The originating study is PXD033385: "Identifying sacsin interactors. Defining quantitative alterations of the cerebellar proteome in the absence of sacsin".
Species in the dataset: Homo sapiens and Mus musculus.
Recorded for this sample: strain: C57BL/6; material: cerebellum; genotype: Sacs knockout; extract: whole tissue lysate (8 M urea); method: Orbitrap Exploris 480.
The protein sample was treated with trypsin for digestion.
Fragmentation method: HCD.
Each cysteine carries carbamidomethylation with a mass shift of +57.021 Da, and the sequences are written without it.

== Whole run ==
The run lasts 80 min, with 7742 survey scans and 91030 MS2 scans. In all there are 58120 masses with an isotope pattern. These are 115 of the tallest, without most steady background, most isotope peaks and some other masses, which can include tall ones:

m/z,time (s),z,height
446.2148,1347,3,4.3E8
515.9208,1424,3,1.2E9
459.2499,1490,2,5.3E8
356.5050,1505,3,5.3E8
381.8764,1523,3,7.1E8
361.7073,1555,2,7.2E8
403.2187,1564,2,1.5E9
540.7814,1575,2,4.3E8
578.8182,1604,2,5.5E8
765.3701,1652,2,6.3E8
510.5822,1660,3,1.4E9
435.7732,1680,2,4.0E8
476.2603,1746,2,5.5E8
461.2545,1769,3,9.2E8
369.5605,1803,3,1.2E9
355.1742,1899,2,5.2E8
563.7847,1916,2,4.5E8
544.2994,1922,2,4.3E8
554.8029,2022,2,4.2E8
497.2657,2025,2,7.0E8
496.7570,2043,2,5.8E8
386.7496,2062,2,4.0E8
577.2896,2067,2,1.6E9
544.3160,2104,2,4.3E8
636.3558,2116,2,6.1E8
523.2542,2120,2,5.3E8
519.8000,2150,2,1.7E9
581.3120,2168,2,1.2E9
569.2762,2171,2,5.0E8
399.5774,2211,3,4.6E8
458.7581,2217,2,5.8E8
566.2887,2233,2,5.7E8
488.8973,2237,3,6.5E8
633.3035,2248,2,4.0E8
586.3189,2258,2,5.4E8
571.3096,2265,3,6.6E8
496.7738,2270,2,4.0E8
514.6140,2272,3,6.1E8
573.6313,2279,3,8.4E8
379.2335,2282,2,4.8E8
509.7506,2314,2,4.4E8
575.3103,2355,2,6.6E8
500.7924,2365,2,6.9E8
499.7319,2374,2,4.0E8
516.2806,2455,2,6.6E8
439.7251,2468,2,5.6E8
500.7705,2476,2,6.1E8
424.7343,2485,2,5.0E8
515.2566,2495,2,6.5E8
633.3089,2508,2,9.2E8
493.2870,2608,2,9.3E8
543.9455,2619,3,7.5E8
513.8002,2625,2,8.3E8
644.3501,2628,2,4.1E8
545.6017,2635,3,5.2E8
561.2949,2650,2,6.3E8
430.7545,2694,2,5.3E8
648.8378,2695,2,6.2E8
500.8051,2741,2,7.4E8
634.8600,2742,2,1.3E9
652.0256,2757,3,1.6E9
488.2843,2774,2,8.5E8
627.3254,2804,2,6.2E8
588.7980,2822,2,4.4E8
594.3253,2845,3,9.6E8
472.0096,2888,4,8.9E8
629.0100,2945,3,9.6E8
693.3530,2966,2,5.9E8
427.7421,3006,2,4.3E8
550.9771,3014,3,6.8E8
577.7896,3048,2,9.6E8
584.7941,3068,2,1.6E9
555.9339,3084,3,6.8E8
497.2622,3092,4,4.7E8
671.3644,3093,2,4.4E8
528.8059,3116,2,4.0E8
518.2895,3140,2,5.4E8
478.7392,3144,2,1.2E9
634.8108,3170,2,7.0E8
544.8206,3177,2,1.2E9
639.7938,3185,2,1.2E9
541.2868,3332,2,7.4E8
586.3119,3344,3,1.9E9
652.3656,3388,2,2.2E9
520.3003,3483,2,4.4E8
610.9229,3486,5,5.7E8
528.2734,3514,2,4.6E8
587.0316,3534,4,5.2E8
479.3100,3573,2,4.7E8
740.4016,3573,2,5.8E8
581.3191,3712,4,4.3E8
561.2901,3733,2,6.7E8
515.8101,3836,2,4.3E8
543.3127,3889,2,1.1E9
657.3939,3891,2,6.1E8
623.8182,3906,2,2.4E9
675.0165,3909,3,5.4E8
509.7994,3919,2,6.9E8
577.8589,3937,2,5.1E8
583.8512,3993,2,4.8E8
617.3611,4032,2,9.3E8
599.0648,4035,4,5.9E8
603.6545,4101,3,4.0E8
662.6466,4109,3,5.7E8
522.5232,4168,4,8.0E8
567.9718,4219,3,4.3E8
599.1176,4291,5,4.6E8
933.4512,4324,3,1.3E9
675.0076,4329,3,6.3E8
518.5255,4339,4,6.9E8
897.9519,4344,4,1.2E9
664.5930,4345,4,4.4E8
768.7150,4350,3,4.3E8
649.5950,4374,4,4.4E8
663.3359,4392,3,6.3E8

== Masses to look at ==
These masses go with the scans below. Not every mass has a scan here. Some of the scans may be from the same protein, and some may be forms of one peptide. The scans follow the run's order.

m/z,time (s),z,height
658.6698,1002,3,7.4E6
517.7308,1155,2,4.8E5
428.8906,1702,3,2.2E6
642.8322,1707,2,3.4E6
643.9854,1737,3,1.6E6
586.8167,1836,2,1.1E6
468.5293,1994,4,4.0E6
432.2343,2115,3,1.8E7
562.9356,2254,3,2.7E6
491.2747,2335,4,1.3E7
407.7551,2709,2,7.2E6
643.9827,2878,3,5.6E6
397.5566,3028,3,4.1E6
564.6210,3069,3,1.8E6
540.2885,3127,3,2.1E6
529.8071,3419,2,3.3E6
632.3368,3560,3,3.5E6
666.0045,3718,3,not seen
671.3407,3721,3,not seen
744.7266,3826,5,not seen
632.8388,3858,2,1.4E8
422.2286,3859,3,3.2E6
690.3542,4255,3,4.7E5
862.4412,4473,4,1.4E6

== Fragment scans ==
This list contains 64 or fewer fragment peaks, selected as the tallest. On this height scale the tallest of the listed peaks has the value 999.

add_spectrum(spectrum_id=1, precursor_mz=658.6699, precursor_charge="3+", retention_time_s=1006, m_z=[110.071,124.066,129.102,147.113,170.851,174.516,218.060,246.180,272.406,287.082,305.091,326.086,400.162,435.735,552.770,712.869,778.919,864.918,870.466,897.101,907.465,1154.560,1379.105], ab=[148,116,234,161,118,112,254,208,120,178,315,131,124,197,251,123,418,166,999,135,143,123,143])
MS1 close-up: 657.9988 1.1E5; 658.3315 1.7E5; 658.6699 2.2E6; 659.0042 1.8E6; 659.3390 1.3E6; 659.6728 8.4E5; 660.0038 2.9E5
Candidate peptides:
1) CGSLGNIHHKPGGGQVEVK (prob. 90%)
Source protein: Microtubule-associated protein tau (Mapt, P10637)
Fragment matches: 110.071 = H immonium; 129.102 = y1-H2O; 147.113 = y1; 218.060 = b2; 246.180 = y2; 287.082 = b3-H2O; 305.091 = b3; 400.162 = b4-H2O; 435.735 = y9 2+; 552.770 = b10 2+; 778.919 = y15 2+; 864.918 = b17 2+; 870.466 = y9

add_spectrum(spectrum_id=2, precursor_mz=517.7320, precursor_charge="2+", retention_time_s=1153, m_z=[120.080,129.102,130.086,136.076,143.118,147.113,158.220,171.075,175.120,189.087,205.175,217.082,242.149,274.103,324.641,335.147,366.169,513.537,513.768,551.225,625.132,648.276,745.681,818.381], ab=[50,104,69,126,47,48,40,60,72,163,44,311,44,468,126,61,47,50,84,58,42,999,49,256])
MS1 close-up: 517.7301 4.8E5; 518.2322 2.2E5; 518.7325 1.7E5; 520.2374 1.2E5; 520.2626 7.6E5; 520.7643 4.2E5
Candidate peptides:
1) SEGLPSECR (prob. 99%)
Source protein: Homeodomain-only protein (Hopx, Q8R1H0)
Fragment matches: 175.120 = y1; 189.087 = a2; 217.082 = b2; 274.103 = b3; 324.641 = y5 2+; 335.147 = y2; 551.225 = y4; 648.276 = y5; 818.381 = y7

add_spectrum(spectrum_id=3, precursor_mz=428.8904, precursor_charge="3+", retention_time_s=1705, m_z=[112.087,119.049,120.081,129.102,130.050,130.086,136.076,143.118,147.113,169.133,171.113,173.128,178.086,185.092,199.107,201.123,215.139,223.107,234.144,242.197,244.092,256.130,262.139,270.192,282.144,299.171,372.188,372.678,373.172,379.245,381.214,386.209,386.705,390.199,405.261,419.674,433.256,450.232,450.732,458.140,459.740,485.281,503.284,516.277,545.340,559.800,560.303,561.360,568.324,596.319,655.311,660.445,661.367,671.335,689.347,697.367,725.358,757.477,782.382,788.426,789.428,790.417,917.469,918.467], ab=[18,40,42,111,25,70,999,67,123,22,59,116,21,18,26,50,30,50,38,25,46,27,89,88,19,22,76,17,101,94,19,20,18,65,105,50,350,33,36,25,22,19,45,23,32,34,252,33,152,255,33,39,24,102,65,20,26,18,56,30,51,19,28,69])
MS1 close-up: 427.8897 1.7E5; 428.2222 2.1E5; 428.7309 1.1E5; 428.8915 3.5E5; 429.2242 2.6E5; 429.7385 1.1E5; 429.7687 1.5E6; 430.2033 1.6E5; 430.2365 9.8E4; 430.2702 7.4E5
Candidate peptides:
1) RLYYEGLQDK (prob. 99%)
Source protein: Hepatocyte growth factor-regulated tyrosine kinase substrate (Hgs, Q99LI8)
Fragment matches: 112.087 = R-NH3 immonium; 129.102 = y1-H2O; 130.086 = y1-NH3; 136.076 = Y immonium; 143.118 = int. GL-CO; 147.113 = y1; 171.113 = int. GL; 242.197 = a2; 244.092 = int. QD; 262.139 = y2; 270.192 = b2; 299.171 = int. GLQ; 372.188 = y3-H2O; 373.172 = y3-NH3; 390.199 = y3; 405.261 = a3; 433.256 = b3; 503.284 = y4; 560.303 = y5; 568.324 = a4; 596.319 = b4; 671.335 = y6-H2O; 689.347 = y6; 697.367 = a5; 725.358 = b5; 782.382 = b6

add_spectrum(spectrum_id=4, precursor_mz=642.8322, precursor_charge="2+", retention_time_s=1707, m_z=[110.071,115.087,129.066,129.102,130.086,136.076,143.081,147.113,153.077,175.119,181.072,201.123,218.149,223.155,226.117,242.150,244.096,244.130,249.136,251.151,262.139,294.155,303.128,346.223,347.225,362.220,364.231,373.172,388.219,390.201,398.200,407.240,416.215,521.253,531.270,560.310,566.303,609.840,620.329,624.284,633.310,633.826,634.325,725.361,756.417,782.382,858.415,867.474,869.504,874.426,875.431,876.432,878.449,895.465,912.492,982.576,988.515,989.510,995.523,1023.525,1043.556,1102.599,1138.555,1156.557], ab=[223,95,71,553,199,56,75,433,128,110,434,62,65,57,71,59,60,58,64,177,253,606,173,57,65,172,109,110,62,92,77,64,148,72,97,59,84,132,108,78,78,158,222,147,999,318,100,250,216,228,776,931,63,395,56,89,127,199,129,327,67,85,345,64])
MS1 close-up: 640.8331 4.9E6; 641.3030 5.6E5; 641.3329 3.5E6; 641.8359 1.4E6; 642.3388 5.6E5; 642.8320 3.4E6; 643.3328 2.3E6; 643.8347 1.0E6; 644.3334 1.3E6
Same neutral mass as scan 3, in a different charge state and at about the same time. The peaks in common include that scan's b5, b6, y1, y2 and y3.
Candidate peptides:
1) RLYYEGLQDK (prob. 99%)
Source protein: Hepatocyte growth factor-regulated tyrosine kinase substrate (Hgs, Q99LI8)
Fragment matches: 129.102 = y1-H2O; 130.086 = y1-NH3; 136.076 = Y immonium; 147.113 = y1; 244.130 = y2-H2O; 262.139 = y2; 373.172 = y3-NH3; 390.201 = y3; 633.826 = parent-H2O 2+; 634.325 = parent-NH3 2+; 725.361 = b5; 782.382 = b6; 867.474 = a7; 895.465 = b7; 995.523 = a8; 1023.525 = b8; 1138.555 = b9

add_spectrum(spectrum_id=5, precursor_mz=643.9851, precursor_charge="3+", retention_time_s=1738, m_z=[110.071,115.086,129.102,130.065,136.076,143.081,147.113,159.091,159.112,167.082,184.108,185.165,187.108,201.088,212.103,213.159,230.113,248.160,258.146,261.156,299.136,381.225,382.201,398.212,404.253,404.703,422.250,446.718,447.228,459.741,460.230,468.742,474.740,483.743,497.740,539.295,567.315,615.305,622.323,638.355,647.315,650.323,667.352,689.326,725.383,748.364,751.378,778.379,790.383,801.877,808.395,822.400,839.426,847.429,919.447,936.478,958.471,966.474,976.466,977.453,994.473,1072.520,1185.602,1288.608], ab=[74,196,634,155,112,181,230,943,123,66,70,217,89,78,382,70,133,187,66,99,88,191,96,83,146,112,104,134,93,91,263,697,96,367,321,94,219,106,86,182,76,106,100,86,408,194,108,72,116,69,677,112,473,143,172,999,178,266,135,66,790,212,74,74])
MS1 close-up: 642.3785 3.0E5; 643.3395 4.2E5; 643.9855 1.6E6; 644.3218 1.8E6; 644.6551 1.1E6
Candidate peptides:
1) KGVHAEEGWPNSAYGVTK (prob. 99%)
Source protein: Carbonyl reductase [NADPH] 1 (Cbr1, P48758)
Fragment matches: 110.071 = H immonium; 129.102 = y1-H2O; 136.076 = Y immonium; 147.113 = y1; 159.091 = W immonium; 184.108 = int. PN-CO; 201.088 = int. AE; 212.103 = int. PN; 248.160 = y2; 258.146 = int. GVT; 299.136 = int. PNS; 404.253 = y4; 404.703 = b8 2+; 422.250 = b4; 459.741 = y9-H2O 2+; 460.230 = y9-NH3 2+; 468.742 = y9 2+; 497.740 = b9 2+; 567.315 = y5; 638.355 = y6; 725.383 = y7; 751.378 = b7; 790.383 = b8-H2O; 808.395 = b8; 822.400 = y8-NH3; 839.426 = y8; 919.447 = y9-NH3; 936.478 = y9; 966.474 = a9; 976.466 = b9-H2O; 977.453 = b9-NH3; 994.473 = b9

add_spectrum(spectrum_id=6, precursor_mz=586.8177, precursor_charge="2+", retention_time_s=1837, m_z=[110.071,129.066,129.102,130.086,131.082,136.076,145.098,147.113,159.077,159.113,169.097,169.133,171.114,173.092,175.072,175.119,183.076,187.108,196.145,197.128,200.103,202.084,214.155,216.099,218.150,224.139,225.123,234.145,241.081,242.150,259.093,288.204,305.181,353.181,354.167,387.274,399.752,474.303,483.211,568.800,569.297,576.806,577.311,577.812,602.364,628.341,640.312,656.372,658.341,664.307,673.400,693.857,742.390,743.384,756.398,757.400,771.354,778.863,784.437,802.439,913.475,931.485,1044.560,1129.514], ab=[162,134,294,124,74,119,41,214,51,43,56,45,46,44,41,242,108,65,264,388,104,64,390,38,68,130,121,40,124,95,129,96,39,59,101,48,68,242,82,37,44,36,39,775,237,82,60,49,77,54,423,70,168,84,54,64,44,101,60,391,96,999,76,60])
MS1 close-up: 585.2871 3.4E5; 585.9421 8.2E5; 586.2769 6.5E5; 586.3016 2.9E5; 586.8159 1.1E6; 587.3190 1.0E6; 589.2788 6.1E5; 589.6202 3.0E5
Candidate peptides:
1) QIEEAQSVLR (prob. 99%)
Source protein: Solute carrier family 22 member 17 (Slc22a17, Q9D9E0)
Fragment matches: 159.113 = int. SV-CO; 169.097 = int. SV-H2O; 175.119 = y1; 187.108 = int. SV; 200.103 = int. AQ; 214.155 = a2; 216.099 = int. QS; 224.139 = b2-H2O; 225.123 = b2-NH3; 241.081 = int. EE-H2O; 242.150 = b2; 259.093 = int. EE; 288.204 = y2; 353.181 = b3-H2O; 354.167 = b3-NH3; 387.274 = y3; 474.303 = y4; 483.211 = b4-NH3; 577.812 = parent-H2O 2+; 602.364 = y5; 656.372 = y6-NH3; 673.400 = y6; 784.437 = y7-H2O; 802.439 = y7; 913.475 = y8-H2O; 931.485 = y8; 1044.560 = y9

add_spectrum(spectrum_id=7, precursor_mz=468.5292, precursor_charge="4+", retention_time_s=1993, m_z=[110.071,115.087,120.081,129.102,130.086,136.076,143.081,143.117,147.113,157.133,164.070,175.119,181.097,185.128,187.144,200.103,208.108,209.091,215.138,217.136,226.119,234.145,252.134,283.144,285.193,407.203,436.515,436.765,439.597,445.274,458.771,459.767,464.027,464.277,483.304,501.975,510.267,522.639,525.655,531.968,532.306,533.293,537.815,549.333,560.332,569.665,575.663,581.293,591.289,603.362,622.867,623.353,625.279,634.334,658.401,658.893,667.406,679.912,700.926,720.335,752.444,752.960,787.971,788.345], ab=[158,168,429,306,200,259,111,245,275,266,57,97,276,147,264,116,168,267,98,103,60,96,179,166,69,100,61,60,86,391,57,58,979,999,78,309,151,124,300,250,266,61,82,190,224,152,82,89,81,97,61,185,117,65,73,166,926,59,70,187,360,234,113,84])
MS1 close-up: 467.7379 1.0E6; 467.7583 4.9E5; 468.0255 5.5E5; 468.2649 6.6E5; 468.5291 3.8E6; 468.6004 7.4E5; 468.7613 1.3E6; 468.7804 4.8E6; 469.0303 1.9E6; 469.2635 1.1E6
Candidate peptides:
1) QPAAGLPGRPVSRVPQLK (prob. 90%)
Source protein: Microtubule-associated protein tau (Mapt, P10637)
Fragment matches: 115.087 = int. AA-CO; 129.102 = y1-H2O; 130.086 = y1-NH3; 143.081 = int. AA; 147.113 = y1; 200.103 = int. AAG; 208.108 = b2-H2O; 209.091 = b2-NH3; 226.119 = b2; 407.203 = b5-H2O; 436.515 = y17 4+; 436.765 = y17 4+ M+1; 445.274 = y12 3+; 464.027 = parent-H2O 4+; 464.277 = parent-NH3 4+; 501.975 = y14 3+; 525.655 = y15 3+; 549.333 = y16 3+; 575.663 = b17 3+; 658.401 = y12-H2O 2+; 658.893 = y12-NH3 2+; 667.406 = y12 2+; 787.971 = y15 2+

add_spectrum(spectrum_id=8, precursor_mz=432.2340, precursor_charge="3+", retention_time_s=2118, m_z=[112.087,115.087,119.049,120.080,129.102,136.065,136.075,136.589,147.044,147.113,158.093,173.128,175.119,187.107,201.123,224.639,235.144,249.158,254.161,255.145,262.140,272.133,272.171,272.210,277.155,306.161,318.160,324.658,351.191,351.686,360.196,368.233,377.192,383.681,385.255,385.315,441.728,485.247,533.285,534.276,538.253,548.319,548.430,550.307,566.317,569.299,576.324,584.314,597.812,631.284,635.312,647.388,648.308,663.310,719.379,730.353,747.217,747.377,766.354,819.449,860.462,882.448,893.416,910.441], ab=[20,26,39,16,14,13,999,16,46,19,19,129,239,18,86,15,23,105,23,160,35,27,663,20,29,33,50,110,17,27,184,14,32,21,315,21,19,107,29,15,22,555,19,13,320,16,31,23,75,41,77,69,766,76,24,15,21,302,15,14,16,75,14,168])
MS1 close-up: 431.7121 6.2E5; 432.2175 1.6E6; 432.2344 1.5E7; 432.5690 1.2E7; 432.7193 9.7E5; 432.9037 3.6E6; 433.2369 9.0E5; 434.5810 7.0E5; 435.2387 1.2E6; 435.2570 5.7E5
Candidate peptides:
1) YGRVGDVYIPR (prob. 99%)
Source protein: Serine/arginine-rich splicing factor 2 (Srsf2, Q62093) (or a close relative)
Fragment matches: 112.087 = R-NH3 immonium; 136.075 = Y immonium; 136.589 = y2 2+; 158.093 = y1-NH3; 175.119 = y1; 249.158 = int. YI-CO; 254.161 = y2-H2O; 255.145 = y2-NH3; 272.171 = y2; 277.155 = int. YI; 324.658 = b6 2+; 368.233 = y3-NH3; 377.192 = b3; 385.255 = y3; 533.285 = b5; 548.319 = y4; 566.317 = y10 2+; 631.284 = b6-NH3; 647.388 = y5; 648.308 = b6; 719.379 = a7; 730.353 = b7-NH3; 747.377 = b7; 882.448 = a8; 893.416 = b8-NH3; 910.441 = b8

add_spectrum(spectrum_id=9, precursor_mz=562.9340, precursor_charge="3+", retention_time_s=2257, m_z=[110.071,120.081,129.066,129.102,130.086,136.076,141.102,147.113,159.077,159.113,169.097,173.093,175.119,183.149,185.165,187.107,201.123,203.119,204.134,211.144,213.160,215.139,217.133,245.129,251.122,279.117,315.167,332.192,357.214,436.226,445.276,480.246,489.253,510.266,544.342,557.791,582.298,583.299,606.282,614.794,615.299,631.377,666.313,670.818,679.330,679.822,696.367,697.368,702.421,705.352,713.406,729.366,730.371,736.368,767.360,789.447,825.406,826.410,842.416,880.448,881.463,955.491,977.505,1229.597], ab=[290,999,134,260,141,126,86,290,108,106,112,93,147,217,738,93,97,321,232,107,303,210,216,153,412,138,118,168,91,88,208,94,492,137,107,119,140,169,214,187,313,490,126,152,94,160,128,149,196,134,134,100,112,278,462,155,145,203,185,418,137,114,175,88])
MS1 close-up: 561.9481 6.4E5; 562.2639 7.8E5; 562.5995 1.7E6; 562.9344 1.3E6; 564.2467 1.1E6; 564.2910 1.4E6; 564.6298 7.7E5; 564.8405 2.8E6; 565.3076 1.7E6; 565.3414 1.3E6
Candidate peptides:
1) FMETADSNSASVLQGK selected as M+2 (prob. 99%)
Source protein: Microtubule-actin cross-linking factor 1, isoforms 1/2/3/4 (Macf1, Q9QXZ0)
Fragment matches: 120.081 = F immonium; 129.102 = y1-H2O; 130.086 = y1-NH3; 147.113 = y1; 187.107 = y2-NH3; 204.134 = y2; 251.122 = a2; 279.117 = b2; 315.167 = y3-NH3; 332.192 = y3; 445.276 = y4; 544.342 = y5; 631.377 = y6; 702.421 = y7; 789.447 = y8

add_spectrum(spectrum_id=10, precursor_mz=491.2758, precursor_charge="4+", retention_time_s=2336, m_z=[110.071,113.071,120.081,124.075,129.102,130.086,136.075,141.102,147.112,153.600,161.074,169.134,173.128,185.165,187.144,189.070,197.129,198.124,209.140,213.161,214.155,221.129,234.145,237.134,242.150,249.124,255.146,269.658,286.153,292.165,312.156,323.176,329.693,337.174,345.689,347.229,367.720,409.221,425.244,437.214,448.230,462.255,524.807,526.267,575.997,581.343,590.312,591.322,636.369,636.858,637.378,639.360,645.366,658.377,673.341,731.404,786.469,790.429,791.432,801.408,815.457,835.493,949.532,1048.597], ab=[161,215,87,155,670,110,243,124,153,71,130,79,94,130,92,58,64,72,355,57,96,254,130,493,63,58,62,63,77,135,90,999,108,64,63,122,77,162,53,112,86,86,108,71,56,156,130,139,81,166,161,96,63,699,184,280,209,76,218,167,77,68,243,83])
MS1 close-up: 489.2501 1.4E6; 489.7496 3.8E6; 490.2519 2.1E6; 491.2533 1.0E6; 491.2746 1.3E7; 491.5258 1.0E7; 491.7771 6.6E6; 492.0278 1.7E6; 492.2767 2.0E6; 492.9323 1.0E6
Candidate peptides:
1) HVPGGGS(-h2o)VQIVYKPVDLSK (prob. 85%)
2) none of these (prob. 15%)
Source protein: Microtubule-associated protein tau (Mapt, P10637)
Fragment matches: 110.071 = H immonium; 129.102 = y1-H2O; 130.086 = y1-NH3; 136.075 = Y immonium; 147.112 = y1; 169.134 = int. VP-CO; 185.165 = int. IV-CO; 197.129 = int. VP; 209.140 = a2; 213.161 = int. IV; 214.155 = int. QI-CO; 234.145 = y2; 237.134 = b2; 242.150 = int. QI; 292.165 = int. YK; 312.156 = int. PVD; 329.693 = y6 2+; 337.174 = b8 2+; 347.229 = y3; 437.214 = int. PGGGS(-h2o)V; 448.230 = b5; 462.255 = y4; 524.807 = y9 2+; 575.997 = y17 3+; 581.343 = y10 2+; 636.369 = y11-H2O 2+; 636.858 = y11-NH3 2+; 645.366 = y11 2+; 658.377 = y6; 673.341 = b8; 786.469 = y7; 801.408 = b9; 949.532 = y8; 1048.597 = y9

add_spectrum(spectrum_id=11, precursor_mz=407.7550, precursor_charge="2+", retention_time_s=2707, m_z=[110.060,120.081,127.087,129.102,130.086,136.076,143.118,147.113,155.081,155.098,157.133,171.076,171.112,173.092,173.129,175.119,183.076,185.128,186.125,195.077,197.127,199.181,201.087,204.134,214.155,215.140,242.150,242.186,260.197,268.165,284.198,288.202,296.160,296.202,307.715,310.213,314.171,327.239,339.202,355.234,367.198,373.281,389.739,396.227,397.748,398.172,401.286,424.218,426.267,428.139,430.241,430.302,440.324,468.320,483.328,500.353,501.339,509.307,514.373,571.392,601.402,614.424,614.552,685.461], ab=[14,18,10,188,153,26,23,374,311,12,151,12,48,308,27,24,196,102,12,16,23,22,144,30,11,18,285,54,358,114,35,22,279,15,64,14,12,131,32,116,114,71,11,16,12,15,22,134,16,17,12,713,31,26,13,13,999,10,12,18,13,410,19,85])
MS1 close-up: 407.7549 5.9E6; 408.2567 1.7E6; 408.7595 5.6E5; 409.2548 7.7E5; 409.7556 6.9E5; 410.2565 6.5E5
Candidate peptides:
1) EALAGLLK (prob. 99%)
Source protein: Microtubule-actin cross-linking factor 1, isoforms 1/2/3/4 (Macf1, Q9QXZ0)
Fragment matches: 129.102 = y1-H2O; 130.086 = y1-NH3; 143.118 = int. GL-CO; 147.113 = y1; 157.133 = int. AL-CO; 171.112 = int. GL; 173.092 = a2; 183.076 = b2-H2O; 185.128 = int. AL; 201.087 = b2; 242.150 = int. LAG; 242.186 = y2-H2O; 260.197 = y2; 284.198 = int. GLL; 296.160 = b3-H2O; 307.715 = y6 2+; 314.171 = b3; 355.234 = int. LAGL; 367.198 = b4-H2O; 373.281 = y3; 424.218 = b5-H2O; 430.302 = y4; 501.339 = y5; 614.424 = y6; 685.461 = y7

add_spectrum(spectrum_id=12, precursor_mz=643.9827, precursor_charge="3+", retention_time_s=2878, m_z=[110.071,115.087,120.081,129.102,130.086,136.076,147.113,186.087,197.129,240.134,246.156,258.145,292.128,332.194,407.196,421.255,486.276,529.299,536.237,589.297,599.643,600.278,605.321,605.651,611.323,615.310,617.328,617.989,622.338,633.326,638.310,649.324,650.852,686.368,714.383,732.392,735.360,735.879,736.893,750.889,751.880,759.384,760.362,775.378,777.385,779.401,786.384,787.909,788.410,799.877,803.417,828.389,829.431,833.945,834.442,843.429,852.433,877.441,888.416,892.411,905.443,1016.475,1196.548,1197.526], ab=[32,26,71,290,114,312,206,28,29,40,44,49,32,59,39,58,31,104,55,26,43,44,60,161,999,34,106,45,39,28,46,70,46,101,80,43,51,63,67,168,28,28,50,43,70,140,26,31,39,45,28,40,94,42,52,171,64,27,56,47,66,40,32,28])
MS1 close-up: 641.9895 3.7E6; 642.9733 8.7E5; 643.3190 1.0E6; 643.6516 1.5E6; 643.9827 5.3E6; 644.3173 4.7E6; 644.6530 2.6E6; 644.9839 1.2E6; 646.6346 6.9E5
Candidate peptides:
1) EFKVEVYQ(deam)QQIEMEK selected as M+1 (prob. 65%)
2) EFKVEVYQQQIEMEK selected as M+2 (prob. 20%)
3) none of these (prob. 15%)
Source protein: Microtubule-actin cross-linking factor 1, isoforms 1/2/3/4 (Macf1, Q9QXZ0)
Fragment matches for the leading candidate: 120.081 = F immonium; 129.102 = y1-H2O; 130.086 = y1-NH3; 136.076 = Y immonium; 147.113 = y1; 258.145 = y2-H2O; 407.196 = y3; 486.276 = b4-H2O; 536.237 = y4; 615.310 = b5-H2O; 633.326 = b5; 649.324 = y5; 714.383 = b6-H2O; 732.392 = b6; 759.384 = y6-H2O; 760.362 = y6-NH3; 777.385 = y6; 877.441 = b7-H2O; 888.416 = y7-NH3; 905.443 = y7; 1016.475 = y8-H2O; 1197.526 = y9

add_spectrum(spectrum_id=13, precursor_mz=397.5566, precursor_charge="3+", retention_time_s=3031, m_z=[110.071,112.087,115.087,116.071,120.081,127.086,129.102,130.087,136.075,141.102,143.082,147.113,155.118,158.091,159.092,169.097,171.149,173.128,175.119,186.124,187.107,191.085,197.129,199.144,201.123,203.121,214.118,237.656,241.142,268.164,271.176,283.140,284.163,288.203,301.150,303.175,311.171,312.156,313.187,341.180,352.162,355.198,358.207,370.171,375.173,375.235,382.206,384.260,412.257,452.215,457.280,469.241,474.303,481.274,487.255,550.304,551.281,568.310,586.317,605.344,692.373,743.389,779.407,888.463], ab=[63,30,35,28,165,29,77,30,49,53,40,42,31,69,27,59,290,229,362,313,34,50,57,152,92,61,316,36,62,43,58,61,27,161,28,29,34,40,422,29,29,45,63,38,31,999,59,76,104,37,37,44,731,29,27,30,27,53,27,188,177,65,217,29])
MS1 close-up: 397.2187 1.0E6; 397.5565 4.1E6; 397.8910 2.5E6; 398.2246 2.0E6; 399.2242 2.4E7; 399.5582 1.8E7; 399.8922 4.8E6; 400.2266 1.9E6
Candidate peptides:
1) VVNVSSMVSLR (prob. 99%)
Source protein: Carbonyl reductase [NADPH] 1 (Cbr1, P48758)
Fragment matches: 112.087 = R-NH3 immonium; 158.091 = y1-NH3; 169.097 = int. VS-H2O; 171.149 = a2; 173.128 = int. SL-CO; 175.119 = y1; 186.124 = int. VN-CO; 187.107 = int. VS; 199.144 = b2; 201.123 = int. SL; 214.118 = int. VN; 237.656 = y4 2+; 271.176 = y2-NH3; 283.140 = int. NVS-H2O; 288.203 = y2; 301.150 = int. NVS; 303.175 = y5 2+; 313.187 = b3; 358.207 = y3-NH3; 375.235 = y3; 384.260 = a4; 412.257 = b4; 457.280 = y4-NH3; 474.303 = y4; 481.274 = b5-H2O; 568.310 = b6-H2O; 586.317 = b6; 605.344 = y5; 692.373 = y6; 779.407 = y7

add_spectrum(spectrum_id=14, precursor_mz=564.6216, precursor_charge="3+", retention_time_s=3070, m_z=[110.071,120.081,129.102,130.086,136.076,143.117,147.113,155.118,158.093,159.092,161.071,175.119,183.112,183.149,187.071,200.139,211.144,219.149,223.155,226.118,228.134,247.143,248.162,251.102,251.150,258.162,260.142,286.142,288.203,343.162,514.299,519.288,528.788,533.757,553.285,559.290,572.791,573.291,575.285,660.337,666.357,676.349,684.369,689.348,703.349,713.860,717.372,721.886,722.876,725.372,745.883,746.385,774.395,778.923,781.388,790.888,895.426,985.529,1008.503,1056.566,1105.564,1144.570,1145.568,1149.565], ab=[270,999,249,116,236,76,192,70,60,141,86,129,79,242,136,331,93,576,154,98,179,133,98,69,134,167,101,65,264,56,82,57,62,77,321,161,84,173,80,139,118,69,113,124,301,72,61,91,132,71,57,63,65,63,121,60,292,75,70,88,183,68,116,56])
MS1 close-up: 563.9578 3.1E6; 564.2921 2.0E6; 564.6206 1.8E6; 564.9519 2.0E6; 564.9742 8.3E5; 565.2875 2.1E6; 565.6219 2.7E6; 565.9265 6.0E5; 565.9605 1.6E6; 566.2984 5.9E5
Candidate peptides:
1) KADM(ox)LESIAIGIDDGK (prob. 75%)
2) VQSM(ox)RKSPSGAGSGAQK (prob. 10%)
3) none of these (prob. 15%)
Source protein: Zinc finger-containing ubiquitin peptidase 1 (Zup1, Q3T9Z9), if the peptide is right
Fragment matches for the leading candidate: 129.102 = y1-H2O; 130.086 = y1-NH3; 147.113 = y1; 183.112 = b2-NH3; 200.139 = b2; 559.290 = y11 2+; 573.291 = b11 2+; 575.285 = b5; 689.348 = y13 2+; 717.372 = y7

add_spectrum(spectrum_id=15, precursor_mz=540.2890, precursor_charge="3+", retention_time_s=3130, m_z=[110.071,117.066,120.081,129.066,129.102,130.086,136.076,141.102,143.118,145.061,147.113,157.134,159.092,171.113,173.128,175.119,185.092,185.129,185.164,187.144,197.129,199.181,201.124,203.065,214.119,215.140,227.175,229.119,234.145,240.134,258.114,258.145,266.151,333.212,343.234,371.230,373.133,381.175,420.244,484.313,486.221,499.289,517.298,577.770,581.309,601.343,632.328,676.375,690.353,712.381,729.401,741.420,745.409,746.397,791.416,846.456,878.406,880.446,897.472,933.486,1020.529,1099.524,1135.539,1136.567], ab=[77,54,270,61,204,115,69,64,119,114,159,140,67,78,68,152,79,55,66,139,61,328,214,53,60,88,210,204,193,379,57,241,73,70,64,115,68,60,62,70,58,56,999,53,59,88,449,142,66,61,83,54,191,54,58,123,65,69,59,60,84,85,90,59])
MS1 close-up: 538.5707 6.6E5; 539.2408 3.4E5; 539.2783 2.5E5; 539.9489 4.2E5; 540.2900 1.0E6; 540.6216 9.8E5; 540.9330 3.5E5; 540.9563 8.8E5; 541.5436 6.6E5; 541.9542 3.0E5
Candidate peptides:
1) GSLLIDSSTIDPSVSK (prob. 99%)
Source protein: 3-hydroxyisobutyrate dehydrogenase, mitochondrial (Hibadh, Q99L13)
Fragment matches: 117.066 = a2; 129.102 = y1-H2O; 130.086 = y1-NH3; 145.061 = b2; 147.113 = y1; 173.128 = int. SL-CO; 185.092 = int. PS; 187.144 = int. TI-CO; 197.129 = int. TI-H2O; 199.181 = int. LL-CO; 201.124 = int. SL; 203.065 = int. DS; 215.140 = int. TI; 227.175 = int. LL; 229.119 = int. ID; 234.145 = y2; 240.134 = b3-H2O; 258.145 = b3; 333.212 = y3; 343.234 = a4; 371.230 = b4; 420.244 = y4; 484.313 = b5; 499.289 = y5-H2O; 517.298 = y5; 632.328 = y6; 745.409 = y7; 846.456 = y8; 933.486 = y9; 1020.529 = y10; 1135.539 = y11

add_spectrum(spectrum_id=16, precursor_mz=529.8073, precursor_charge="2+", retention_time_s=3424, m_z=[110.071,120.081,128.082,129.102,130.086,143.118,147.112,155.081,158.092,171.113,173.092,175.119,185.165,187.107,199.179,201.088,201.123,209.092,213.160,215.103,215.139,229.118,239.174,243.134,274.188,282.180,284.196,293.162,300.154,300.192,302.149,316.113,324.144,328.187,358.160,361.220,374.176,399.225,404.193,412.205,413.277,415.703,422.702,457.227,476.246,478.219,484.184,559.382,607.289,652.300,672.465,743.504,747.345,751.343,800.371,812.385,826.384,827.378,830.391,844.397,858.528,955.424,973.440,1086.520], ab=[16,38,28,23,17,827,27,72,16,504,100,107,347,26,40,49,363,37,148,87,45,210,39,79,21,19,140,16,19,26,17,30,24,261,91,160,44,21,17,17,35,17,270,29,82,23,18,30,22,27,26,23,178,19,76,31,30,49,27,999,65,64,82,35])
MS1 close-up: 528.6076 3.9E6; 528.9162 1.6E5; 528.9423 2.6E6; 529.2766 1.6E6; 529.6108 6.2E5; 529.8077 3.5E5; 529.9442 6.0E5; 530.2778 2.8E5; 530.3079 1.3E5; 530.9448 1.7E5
Candidate peptides:
1) AEDAISVLLK (prob. 90%)
Source protein: Hook homolog 3 (Drosophila) (Hook3, Q5BKS5)
Fragment matches: 129.102 = y1-H2O; 130.086 = y1-NH3; 147.112 = y1; 173.092 = a2; 201.088 = b2; 316.113 = b3; 559.382 = y5; 672.465 = y6; 743.504 = y7; 858.528 = y8

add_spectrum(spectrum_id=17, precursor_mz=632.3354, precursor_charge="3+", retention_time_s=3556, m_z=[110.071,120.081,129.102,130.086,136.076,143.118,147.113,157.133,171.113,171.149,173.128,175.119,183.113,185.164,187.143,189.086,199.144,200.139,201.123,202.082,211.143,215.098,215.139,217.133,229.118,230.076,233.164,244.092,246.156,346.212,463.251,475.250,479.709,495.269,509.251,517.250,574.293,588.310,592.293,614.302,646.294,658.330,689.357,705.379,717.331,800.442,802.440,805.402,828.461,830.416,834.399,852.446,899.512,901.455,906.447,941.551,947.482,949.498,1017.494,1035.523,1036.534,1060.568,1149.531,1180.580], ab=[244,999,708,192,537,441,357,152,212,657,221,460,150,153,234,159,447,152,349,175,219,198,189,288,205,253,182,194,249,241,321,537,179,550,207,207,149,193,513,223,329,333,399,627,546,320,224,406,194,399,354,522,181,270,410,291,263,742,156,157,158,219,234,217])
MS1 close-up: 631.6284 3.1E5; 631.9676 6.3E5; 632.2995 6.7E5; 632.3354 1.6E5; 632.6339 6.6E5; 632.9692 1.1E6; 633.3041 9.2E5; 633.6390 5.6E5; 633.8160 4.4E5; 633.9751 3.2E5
Candidate peptides:
1) VVFLQQGSSPFLESQTK (prob. 99%)
Source protein: Erythrocyte membrane protein band 4.1 like 3 (Epb41l3, A0A286YCT6)
Fragment matches: 120.081 = F immonium; 129.102 = y1-H2O; 130.086 = y1-NH3; 147.113 = y1; 171.149 = a2; 199.144 = b2; 346.212 = b3; 463.251 = y4; 475.250 = y8 2+; 592.293 = y5; 705.379 = y6; 852.446 = y7; 949.498 = y8; 1036.534 = y9; 1180.580 = y11

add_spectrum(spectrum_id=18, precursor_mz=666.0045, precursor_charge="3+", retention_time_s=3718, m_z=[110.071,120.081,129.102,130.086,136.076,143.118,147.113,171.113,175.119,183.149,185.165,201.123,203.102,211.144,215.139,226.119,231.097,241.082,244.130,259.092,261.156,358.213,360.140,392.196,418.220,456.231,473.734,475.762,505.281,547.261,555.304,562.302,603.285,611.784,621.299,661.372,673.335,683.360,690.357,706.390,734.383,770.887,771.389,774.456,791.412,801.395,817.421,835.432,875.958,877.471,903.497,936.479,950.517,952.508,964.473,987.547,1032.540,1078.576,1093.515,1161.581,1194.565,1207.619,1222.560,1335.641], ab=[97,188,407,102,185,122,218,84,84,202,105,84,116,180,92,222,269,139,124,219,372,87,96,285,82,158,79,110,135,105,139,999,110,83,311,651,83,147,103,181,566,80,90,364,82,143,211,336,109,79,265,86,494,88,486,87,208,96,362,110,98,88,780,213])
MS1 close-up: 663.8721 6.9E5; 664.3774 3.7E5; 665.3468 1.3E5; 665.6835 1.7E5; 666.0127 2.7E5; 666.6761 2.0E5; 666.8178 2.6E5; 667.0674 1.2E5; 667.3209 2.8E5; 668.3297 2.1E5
Candidate peptides:
1) FRSETITEEELVGLMNK (prob. 99%)
Source protein: Carbonyl reductase [NADPH] 1 (Cbr1, P48758)
Fragment matches: 120.081 = F immonium; 129.102 = y1-H2O; 130.086 = y1-NH3; 143.118 = int. GL-CO; 147.113 = y1; 171.113 = int. GL; 203.102 = int. ET-CO; 215.139 = int. TI; 231.097 = int. ET; 241.082 = int. EE-H2O; 244.130 = y2-NH3; 259.092 = int. EE; 261.156 = y2; 360.140 = int. TEE; 392.196 = y3; 418.220 = b7 2+; 473.734 = b8-H2O 2+; 505.281 = y4; 547.261 = b9 2+; 562.302 = y5; 603.285 = b5-H2O; 611.784 = b10 2+; 621.299 = b5; 661.372 = y6; 706.390 = a6; 734.383 = b6; 774.456 = y7; 817.421 = b7-H2O; 835.432 = b7; 903.497 = y8; 936.479 = a8; 964.473 = b8; 1032.540 = y9; 1093.515 = b9; 1161.581 = y10; 1194.565 = a10; 1222.560 = b10; 1335.641 = b11

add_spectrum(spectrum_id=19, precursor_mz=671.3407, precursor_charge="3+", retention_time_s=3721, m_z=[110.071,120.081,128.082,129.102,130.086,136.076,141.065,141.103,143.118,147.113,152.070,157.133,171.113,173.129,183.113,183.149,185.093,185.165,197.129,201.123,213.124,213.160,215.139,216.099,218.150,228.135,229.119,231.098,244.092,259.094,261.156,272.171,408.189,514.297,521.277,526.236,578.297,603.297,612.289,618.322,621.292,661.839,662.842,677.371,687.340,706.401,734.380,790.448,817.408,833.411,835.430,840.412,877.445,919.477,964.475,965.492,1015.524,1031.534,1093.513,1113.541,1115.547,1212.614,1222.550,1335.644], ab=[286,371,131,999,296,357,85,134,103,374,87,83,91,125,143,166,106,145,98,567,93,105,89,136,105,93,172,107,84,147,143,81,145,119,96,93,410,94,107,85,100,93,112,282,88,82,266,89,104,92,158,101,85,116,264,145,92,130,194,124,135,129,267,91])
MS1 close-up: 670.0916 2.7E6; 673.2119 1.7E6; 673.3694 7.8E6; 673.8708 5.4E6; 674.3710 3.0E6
Against scan 18, the neutral mass is about 16.01 Da heavier. The peaks in common include that scan's b6, b7, b8, b9, b10, b11, y1 and y2. Moved by the same mass: scan 18's y4 to 521.277, y5 to 578.297, y6 to 677.371, y7 to 790.448.
Candidate peptides:
1) FRSETITEEELVGLM(ox)NK (prob. 99%)
Source protein: Carbonyl reductase [NADPH] 1 (Cbr1, P48758)
Fragment matches: 120.081 = F immonium; 129.102 = y1-H2O; 130.086 = y1-NH3; 147.113 = y1; 261.156 = y2; 408.189 = y3; 514.297 = y5-CH4SO; 521.277 = y4; 578.297 = y5; 603.297 = b5-H2O; 621.292 = b5; 677.371 = y6; 687.340 = y12-H2O 2+; 734.380 = b6; 790.448 = y7; 817.408 = b7-H2O; 835.430 = b7; 919.477 = y8; 964.475 = b8; 1093.513 = b9; 1222.550 = b10; 1335.644 = b11

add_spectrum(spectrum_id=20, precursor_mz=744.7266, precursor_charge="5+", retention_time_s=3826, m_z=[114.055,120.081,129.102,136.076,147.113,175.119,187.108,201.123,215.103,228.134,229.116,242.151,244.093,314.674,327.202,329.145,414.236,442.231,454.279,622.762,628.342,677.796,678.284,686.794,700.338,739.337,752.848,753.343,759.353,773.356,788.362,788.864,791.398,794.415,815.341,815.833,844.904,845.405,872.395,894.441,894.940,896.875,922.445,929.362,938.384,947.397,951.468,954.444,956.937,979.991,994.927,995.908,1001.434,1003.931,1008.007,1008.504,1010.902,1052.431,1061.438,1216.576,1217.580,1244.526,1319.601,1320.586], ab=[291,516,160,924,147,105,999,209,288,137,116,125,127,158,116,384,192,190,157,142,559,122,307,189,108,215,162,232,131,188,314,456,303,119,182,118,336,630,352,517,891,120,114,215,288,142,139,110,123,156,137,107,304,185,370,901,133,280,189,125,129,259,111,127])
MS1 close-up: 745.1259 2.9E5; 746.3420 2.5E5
Candidate peptides:
1) (ac)-ADPRQEFDTMEDHAGDYTLLQDQEGDMDHGLK (prob. 90%)
Source protein: Microtubule-associated protein tau (Mapt, P10637)
Fragment matches: 114.055 = b1; 120.081 = F immonium; 129.102 = y1-H2O; 136.076 = Y immonium; 147.113 = y1; 244.093 = int. AGD; 454.279 = y4; 622.762 = y11 2+; 677.796 = y12-H2O 2+; 678.284 = y12-NH3 2+; 686.794 = y12 2+; 700.338 = y6; 739.337 = b6; 773.356 = int. PRQEFD; 872.395 = y8; 929.362 = b16 2+; 1001.434 = b8; 1010.902 = b17 2+; 1052.431 = b18-H2O 2+; 1061.438 = b18 2+; 1244.526 = y11

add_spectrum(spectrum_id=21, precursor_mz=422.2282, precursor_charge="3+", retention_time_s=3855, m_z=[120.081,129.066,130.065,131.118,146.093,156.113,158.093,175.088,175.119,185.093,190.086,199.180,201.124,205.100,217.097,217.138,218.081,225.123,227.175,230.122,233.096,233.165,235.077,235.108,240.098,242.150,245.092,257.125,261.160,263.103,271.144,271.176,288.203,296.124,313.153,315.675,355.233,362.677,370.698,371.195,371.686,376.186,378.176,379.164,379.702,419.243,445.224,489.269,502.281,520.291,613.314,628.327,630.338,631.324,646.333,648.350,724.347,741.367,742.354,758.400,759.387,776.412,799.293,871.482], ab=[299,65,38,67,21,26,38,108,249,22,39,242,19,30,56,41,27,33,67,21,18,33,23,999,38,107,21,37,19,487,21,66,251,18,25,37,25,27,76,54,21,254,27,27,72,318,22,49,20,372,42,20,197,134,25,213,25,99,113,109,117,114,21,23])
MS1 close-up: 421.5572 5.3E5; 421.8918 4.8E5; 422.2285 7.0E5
Candidate peptides:
1) DFLLQQTMLR (prob. 99%)
Source protein: Lactoylglutathione lyase (Glo1, Q9CPU0)
Fragment matches: 120.081 = F immonium; 158.093 = y1-NH3; 175.119 = y1; 199.180 = int. LL-CO; 205.100 = int. TM-CO; 227.175 = int. LL; 233.096 = int. TM; 233.165 = int. FL-CO; 235.108 = a2; 242.150 = int. LQ; 245.092 = b2-H2O; 257.125 = int. QQ; 261.160 = int. FL; 263.103 = b2; 271.176 = y2-NH3; 288.203 = y2; 315.675 = y5-H2O 2+; 355.233 = int. LLQ; 376.186 = b3; 379.702 = y6-H2O 2+; 419.243 = y3; 489.269 = b4; 502.281 = y4-H2O; 520.291 = y4; 630.338 = y5-H2O; 631.324 = y5-NH3; 648.350 = y5; 758.400 = y6-H2O; 759.387 = y6-NH3; 776.412 = y6; 871.482 = y7-H2O

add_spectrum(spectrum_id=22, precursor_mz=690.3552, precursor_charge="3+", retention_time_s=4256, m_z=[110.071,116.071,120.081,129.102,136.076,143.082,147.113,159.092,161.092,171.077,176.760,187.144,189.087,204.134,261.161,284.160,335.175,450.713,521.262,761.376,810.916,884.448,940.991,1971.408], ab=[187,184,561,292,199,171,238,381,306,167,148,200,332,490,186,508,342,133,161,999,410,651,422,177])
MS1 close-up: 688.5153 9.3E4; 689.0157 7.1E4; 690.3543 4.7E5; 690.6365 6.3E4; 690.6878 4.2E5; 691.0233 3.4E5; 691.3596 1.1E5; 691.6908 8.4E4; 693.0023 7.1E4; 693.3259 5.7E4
Candidate peptides:
1) STLFVPRLPDSYATWMGK (prob. 90%)
Source protein: Xaa-Pro dipeptidase (Pepd, Q11136)
Fragment matches: 120.081 = F immonium; 129.102 = y1-H2O; 136.076 = Y immonium; 147.113 = y1; 159.092 = W immonium; 161.092 = a2; 171.077 = b2-H2O; 189.087 = b2; 204.134 = y2; 261.161 = int. LF; 284.160 = b3-H2O; 335.175 = y3; 761.376 = y13 2+; 810.916 = y14 2+; 884.448 = y15 2+; 940.991 = y16 2+

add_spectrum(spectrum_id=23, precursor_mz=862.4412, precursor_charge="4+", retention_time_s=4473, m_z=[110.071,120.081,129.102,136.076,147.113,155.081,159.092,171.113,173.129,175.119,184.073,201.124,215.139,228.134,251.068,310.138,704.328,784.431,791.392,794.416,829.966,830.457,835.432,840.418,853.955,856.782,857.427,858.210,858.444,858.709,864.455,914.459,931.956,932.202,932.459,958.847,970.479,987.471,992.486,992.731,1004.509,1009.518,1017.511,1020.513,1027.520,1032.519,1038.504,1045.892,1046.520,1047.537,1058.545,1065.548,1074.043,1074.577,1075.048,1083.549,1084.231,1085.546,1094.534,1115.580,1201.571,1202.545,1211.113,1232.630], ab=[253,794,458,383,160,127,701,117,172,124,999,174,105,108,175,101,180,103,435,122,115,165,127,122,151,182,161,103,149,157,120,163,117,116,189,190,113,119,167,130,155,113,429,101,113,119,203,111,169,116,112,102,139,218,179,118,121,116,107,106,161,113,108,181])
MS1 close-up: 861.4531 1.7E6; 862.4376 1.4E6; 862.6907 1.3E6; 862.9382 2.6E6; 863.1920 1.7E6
Candidate peptides:
1) FQDALEPLLSWLTDTEELIANQKPPSAEYK (prob. 90%)
Source protein: Microtubule-actin cross-linking factor 1, isoforms 1/2/3/4 (Macf1, Q9QXZ0)
Fragment matches: 120.081 = F immonium; 129.102 = y1-H2O; 136.076 = Y immonium; 147.113 = y1; 159.092 = W immonium; 704.328 = b6; 791.392 = y7; 794.416 = y14 2+; 914.459 = b8; 1009.518 = b9-H2O; 1017.511 = y18 2+; 1047.537 = y9; 1065.548 = y19-NH3 2+; 1074.043 = y19 2+; 1232.630 = y11

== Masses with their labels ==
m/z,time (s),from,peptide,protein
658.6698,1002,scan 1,CGSLGNIHHKPGGGQVEVK,Mapt
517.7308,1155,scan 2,SEGLPSECR,Hopx
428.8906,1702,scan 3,RLYYEGLQDK,Hgs
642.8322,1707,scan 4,RLYYEGLQDK,Hgs
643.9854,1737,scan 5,KGVHAEEGWPNSAYGVTK,Cbr1
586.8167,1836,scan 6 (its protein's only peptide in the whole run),QIEEAQSVLR,Slc22a17 (rests on one peptide)
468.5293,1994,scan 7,QPAAGLPGRPVSRVPQLK,Mapt
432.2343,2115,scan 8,YGRVGDVYIPR,Srsf2 (or a close relative)
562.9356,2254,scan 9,FMETADSNSASVLQGK selected as M+2,Macf1
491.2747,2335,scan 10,HVPGGGS(-h2o)VQIVYKPVDLSK,Mapt
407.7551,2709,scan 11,EALAGLLK,Macf1
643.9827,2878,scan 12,EFKVEVYQ(deam)QQIEMEK selected as M+1 (uncertain),Macf1
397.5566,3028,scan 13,VVNVSSMVSLR,Cbr1
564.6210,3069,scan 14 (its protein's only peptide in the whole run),KADM(ox)LESIAIGIDDGK (uncertain),"Zup1, if the peptide is right (rests on one peptide)"
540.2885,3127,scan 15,GSLLIDSSTIDPSVSK,Hibadh
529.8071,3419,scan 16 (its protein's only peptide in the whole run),AEDAISVLLK,Hook3 (rests on one peptide)
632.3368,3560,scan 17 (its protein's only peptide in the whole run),VVFLQQGSSPFLESQTK,Epb41l3 (rests on one peptide)
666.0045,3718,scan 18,FRSETITEEELVGLMNK,Cbr1
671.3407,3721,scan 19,FRSETITEEELVGLM(ox)NK,Cbr1
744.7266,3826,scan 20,(ac)-ADPRQEFDTMEDHAGDYTLLQDQEGDMDHGLK,Mapt
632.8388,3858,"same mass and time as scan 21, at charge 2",DFLLQQTMLR,Glo1
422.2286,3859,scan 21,DFLLQQTMLR,Glo1
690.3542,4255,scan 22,STLFVPRLPDSYATWMGK,Pepd
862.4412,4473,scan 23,FQDALEPLLSWLTDTEELIANQKPPSAEYK,Macf1

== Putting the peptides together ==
- Scans 1, 7, 10 and 20: 4 peptides of Microtubule-associated protein tau (Mapt, P10637). These scans cover residues 2-33, 333-350, 591-609 and 614-632 of its 733 residues.
- Scans 5, 13, 18 and 19: 3 peptides of Carbonyl reductase [NADPH] 1 (Cbr1, P48758). These scans cover residues 135-145, 158-174 and 181-198 of its 277 residues.
- Scans 9, 11, 12 and 23: 4 peptides of Microtubule-actin cross-linking factor 1, isoforms 1/2/3/4 (Macf1, Q9QXZ0). These scans cover residues 4141-4156, 4491-4498, 5308-5337 and 6114-6128 of its 7354 residues.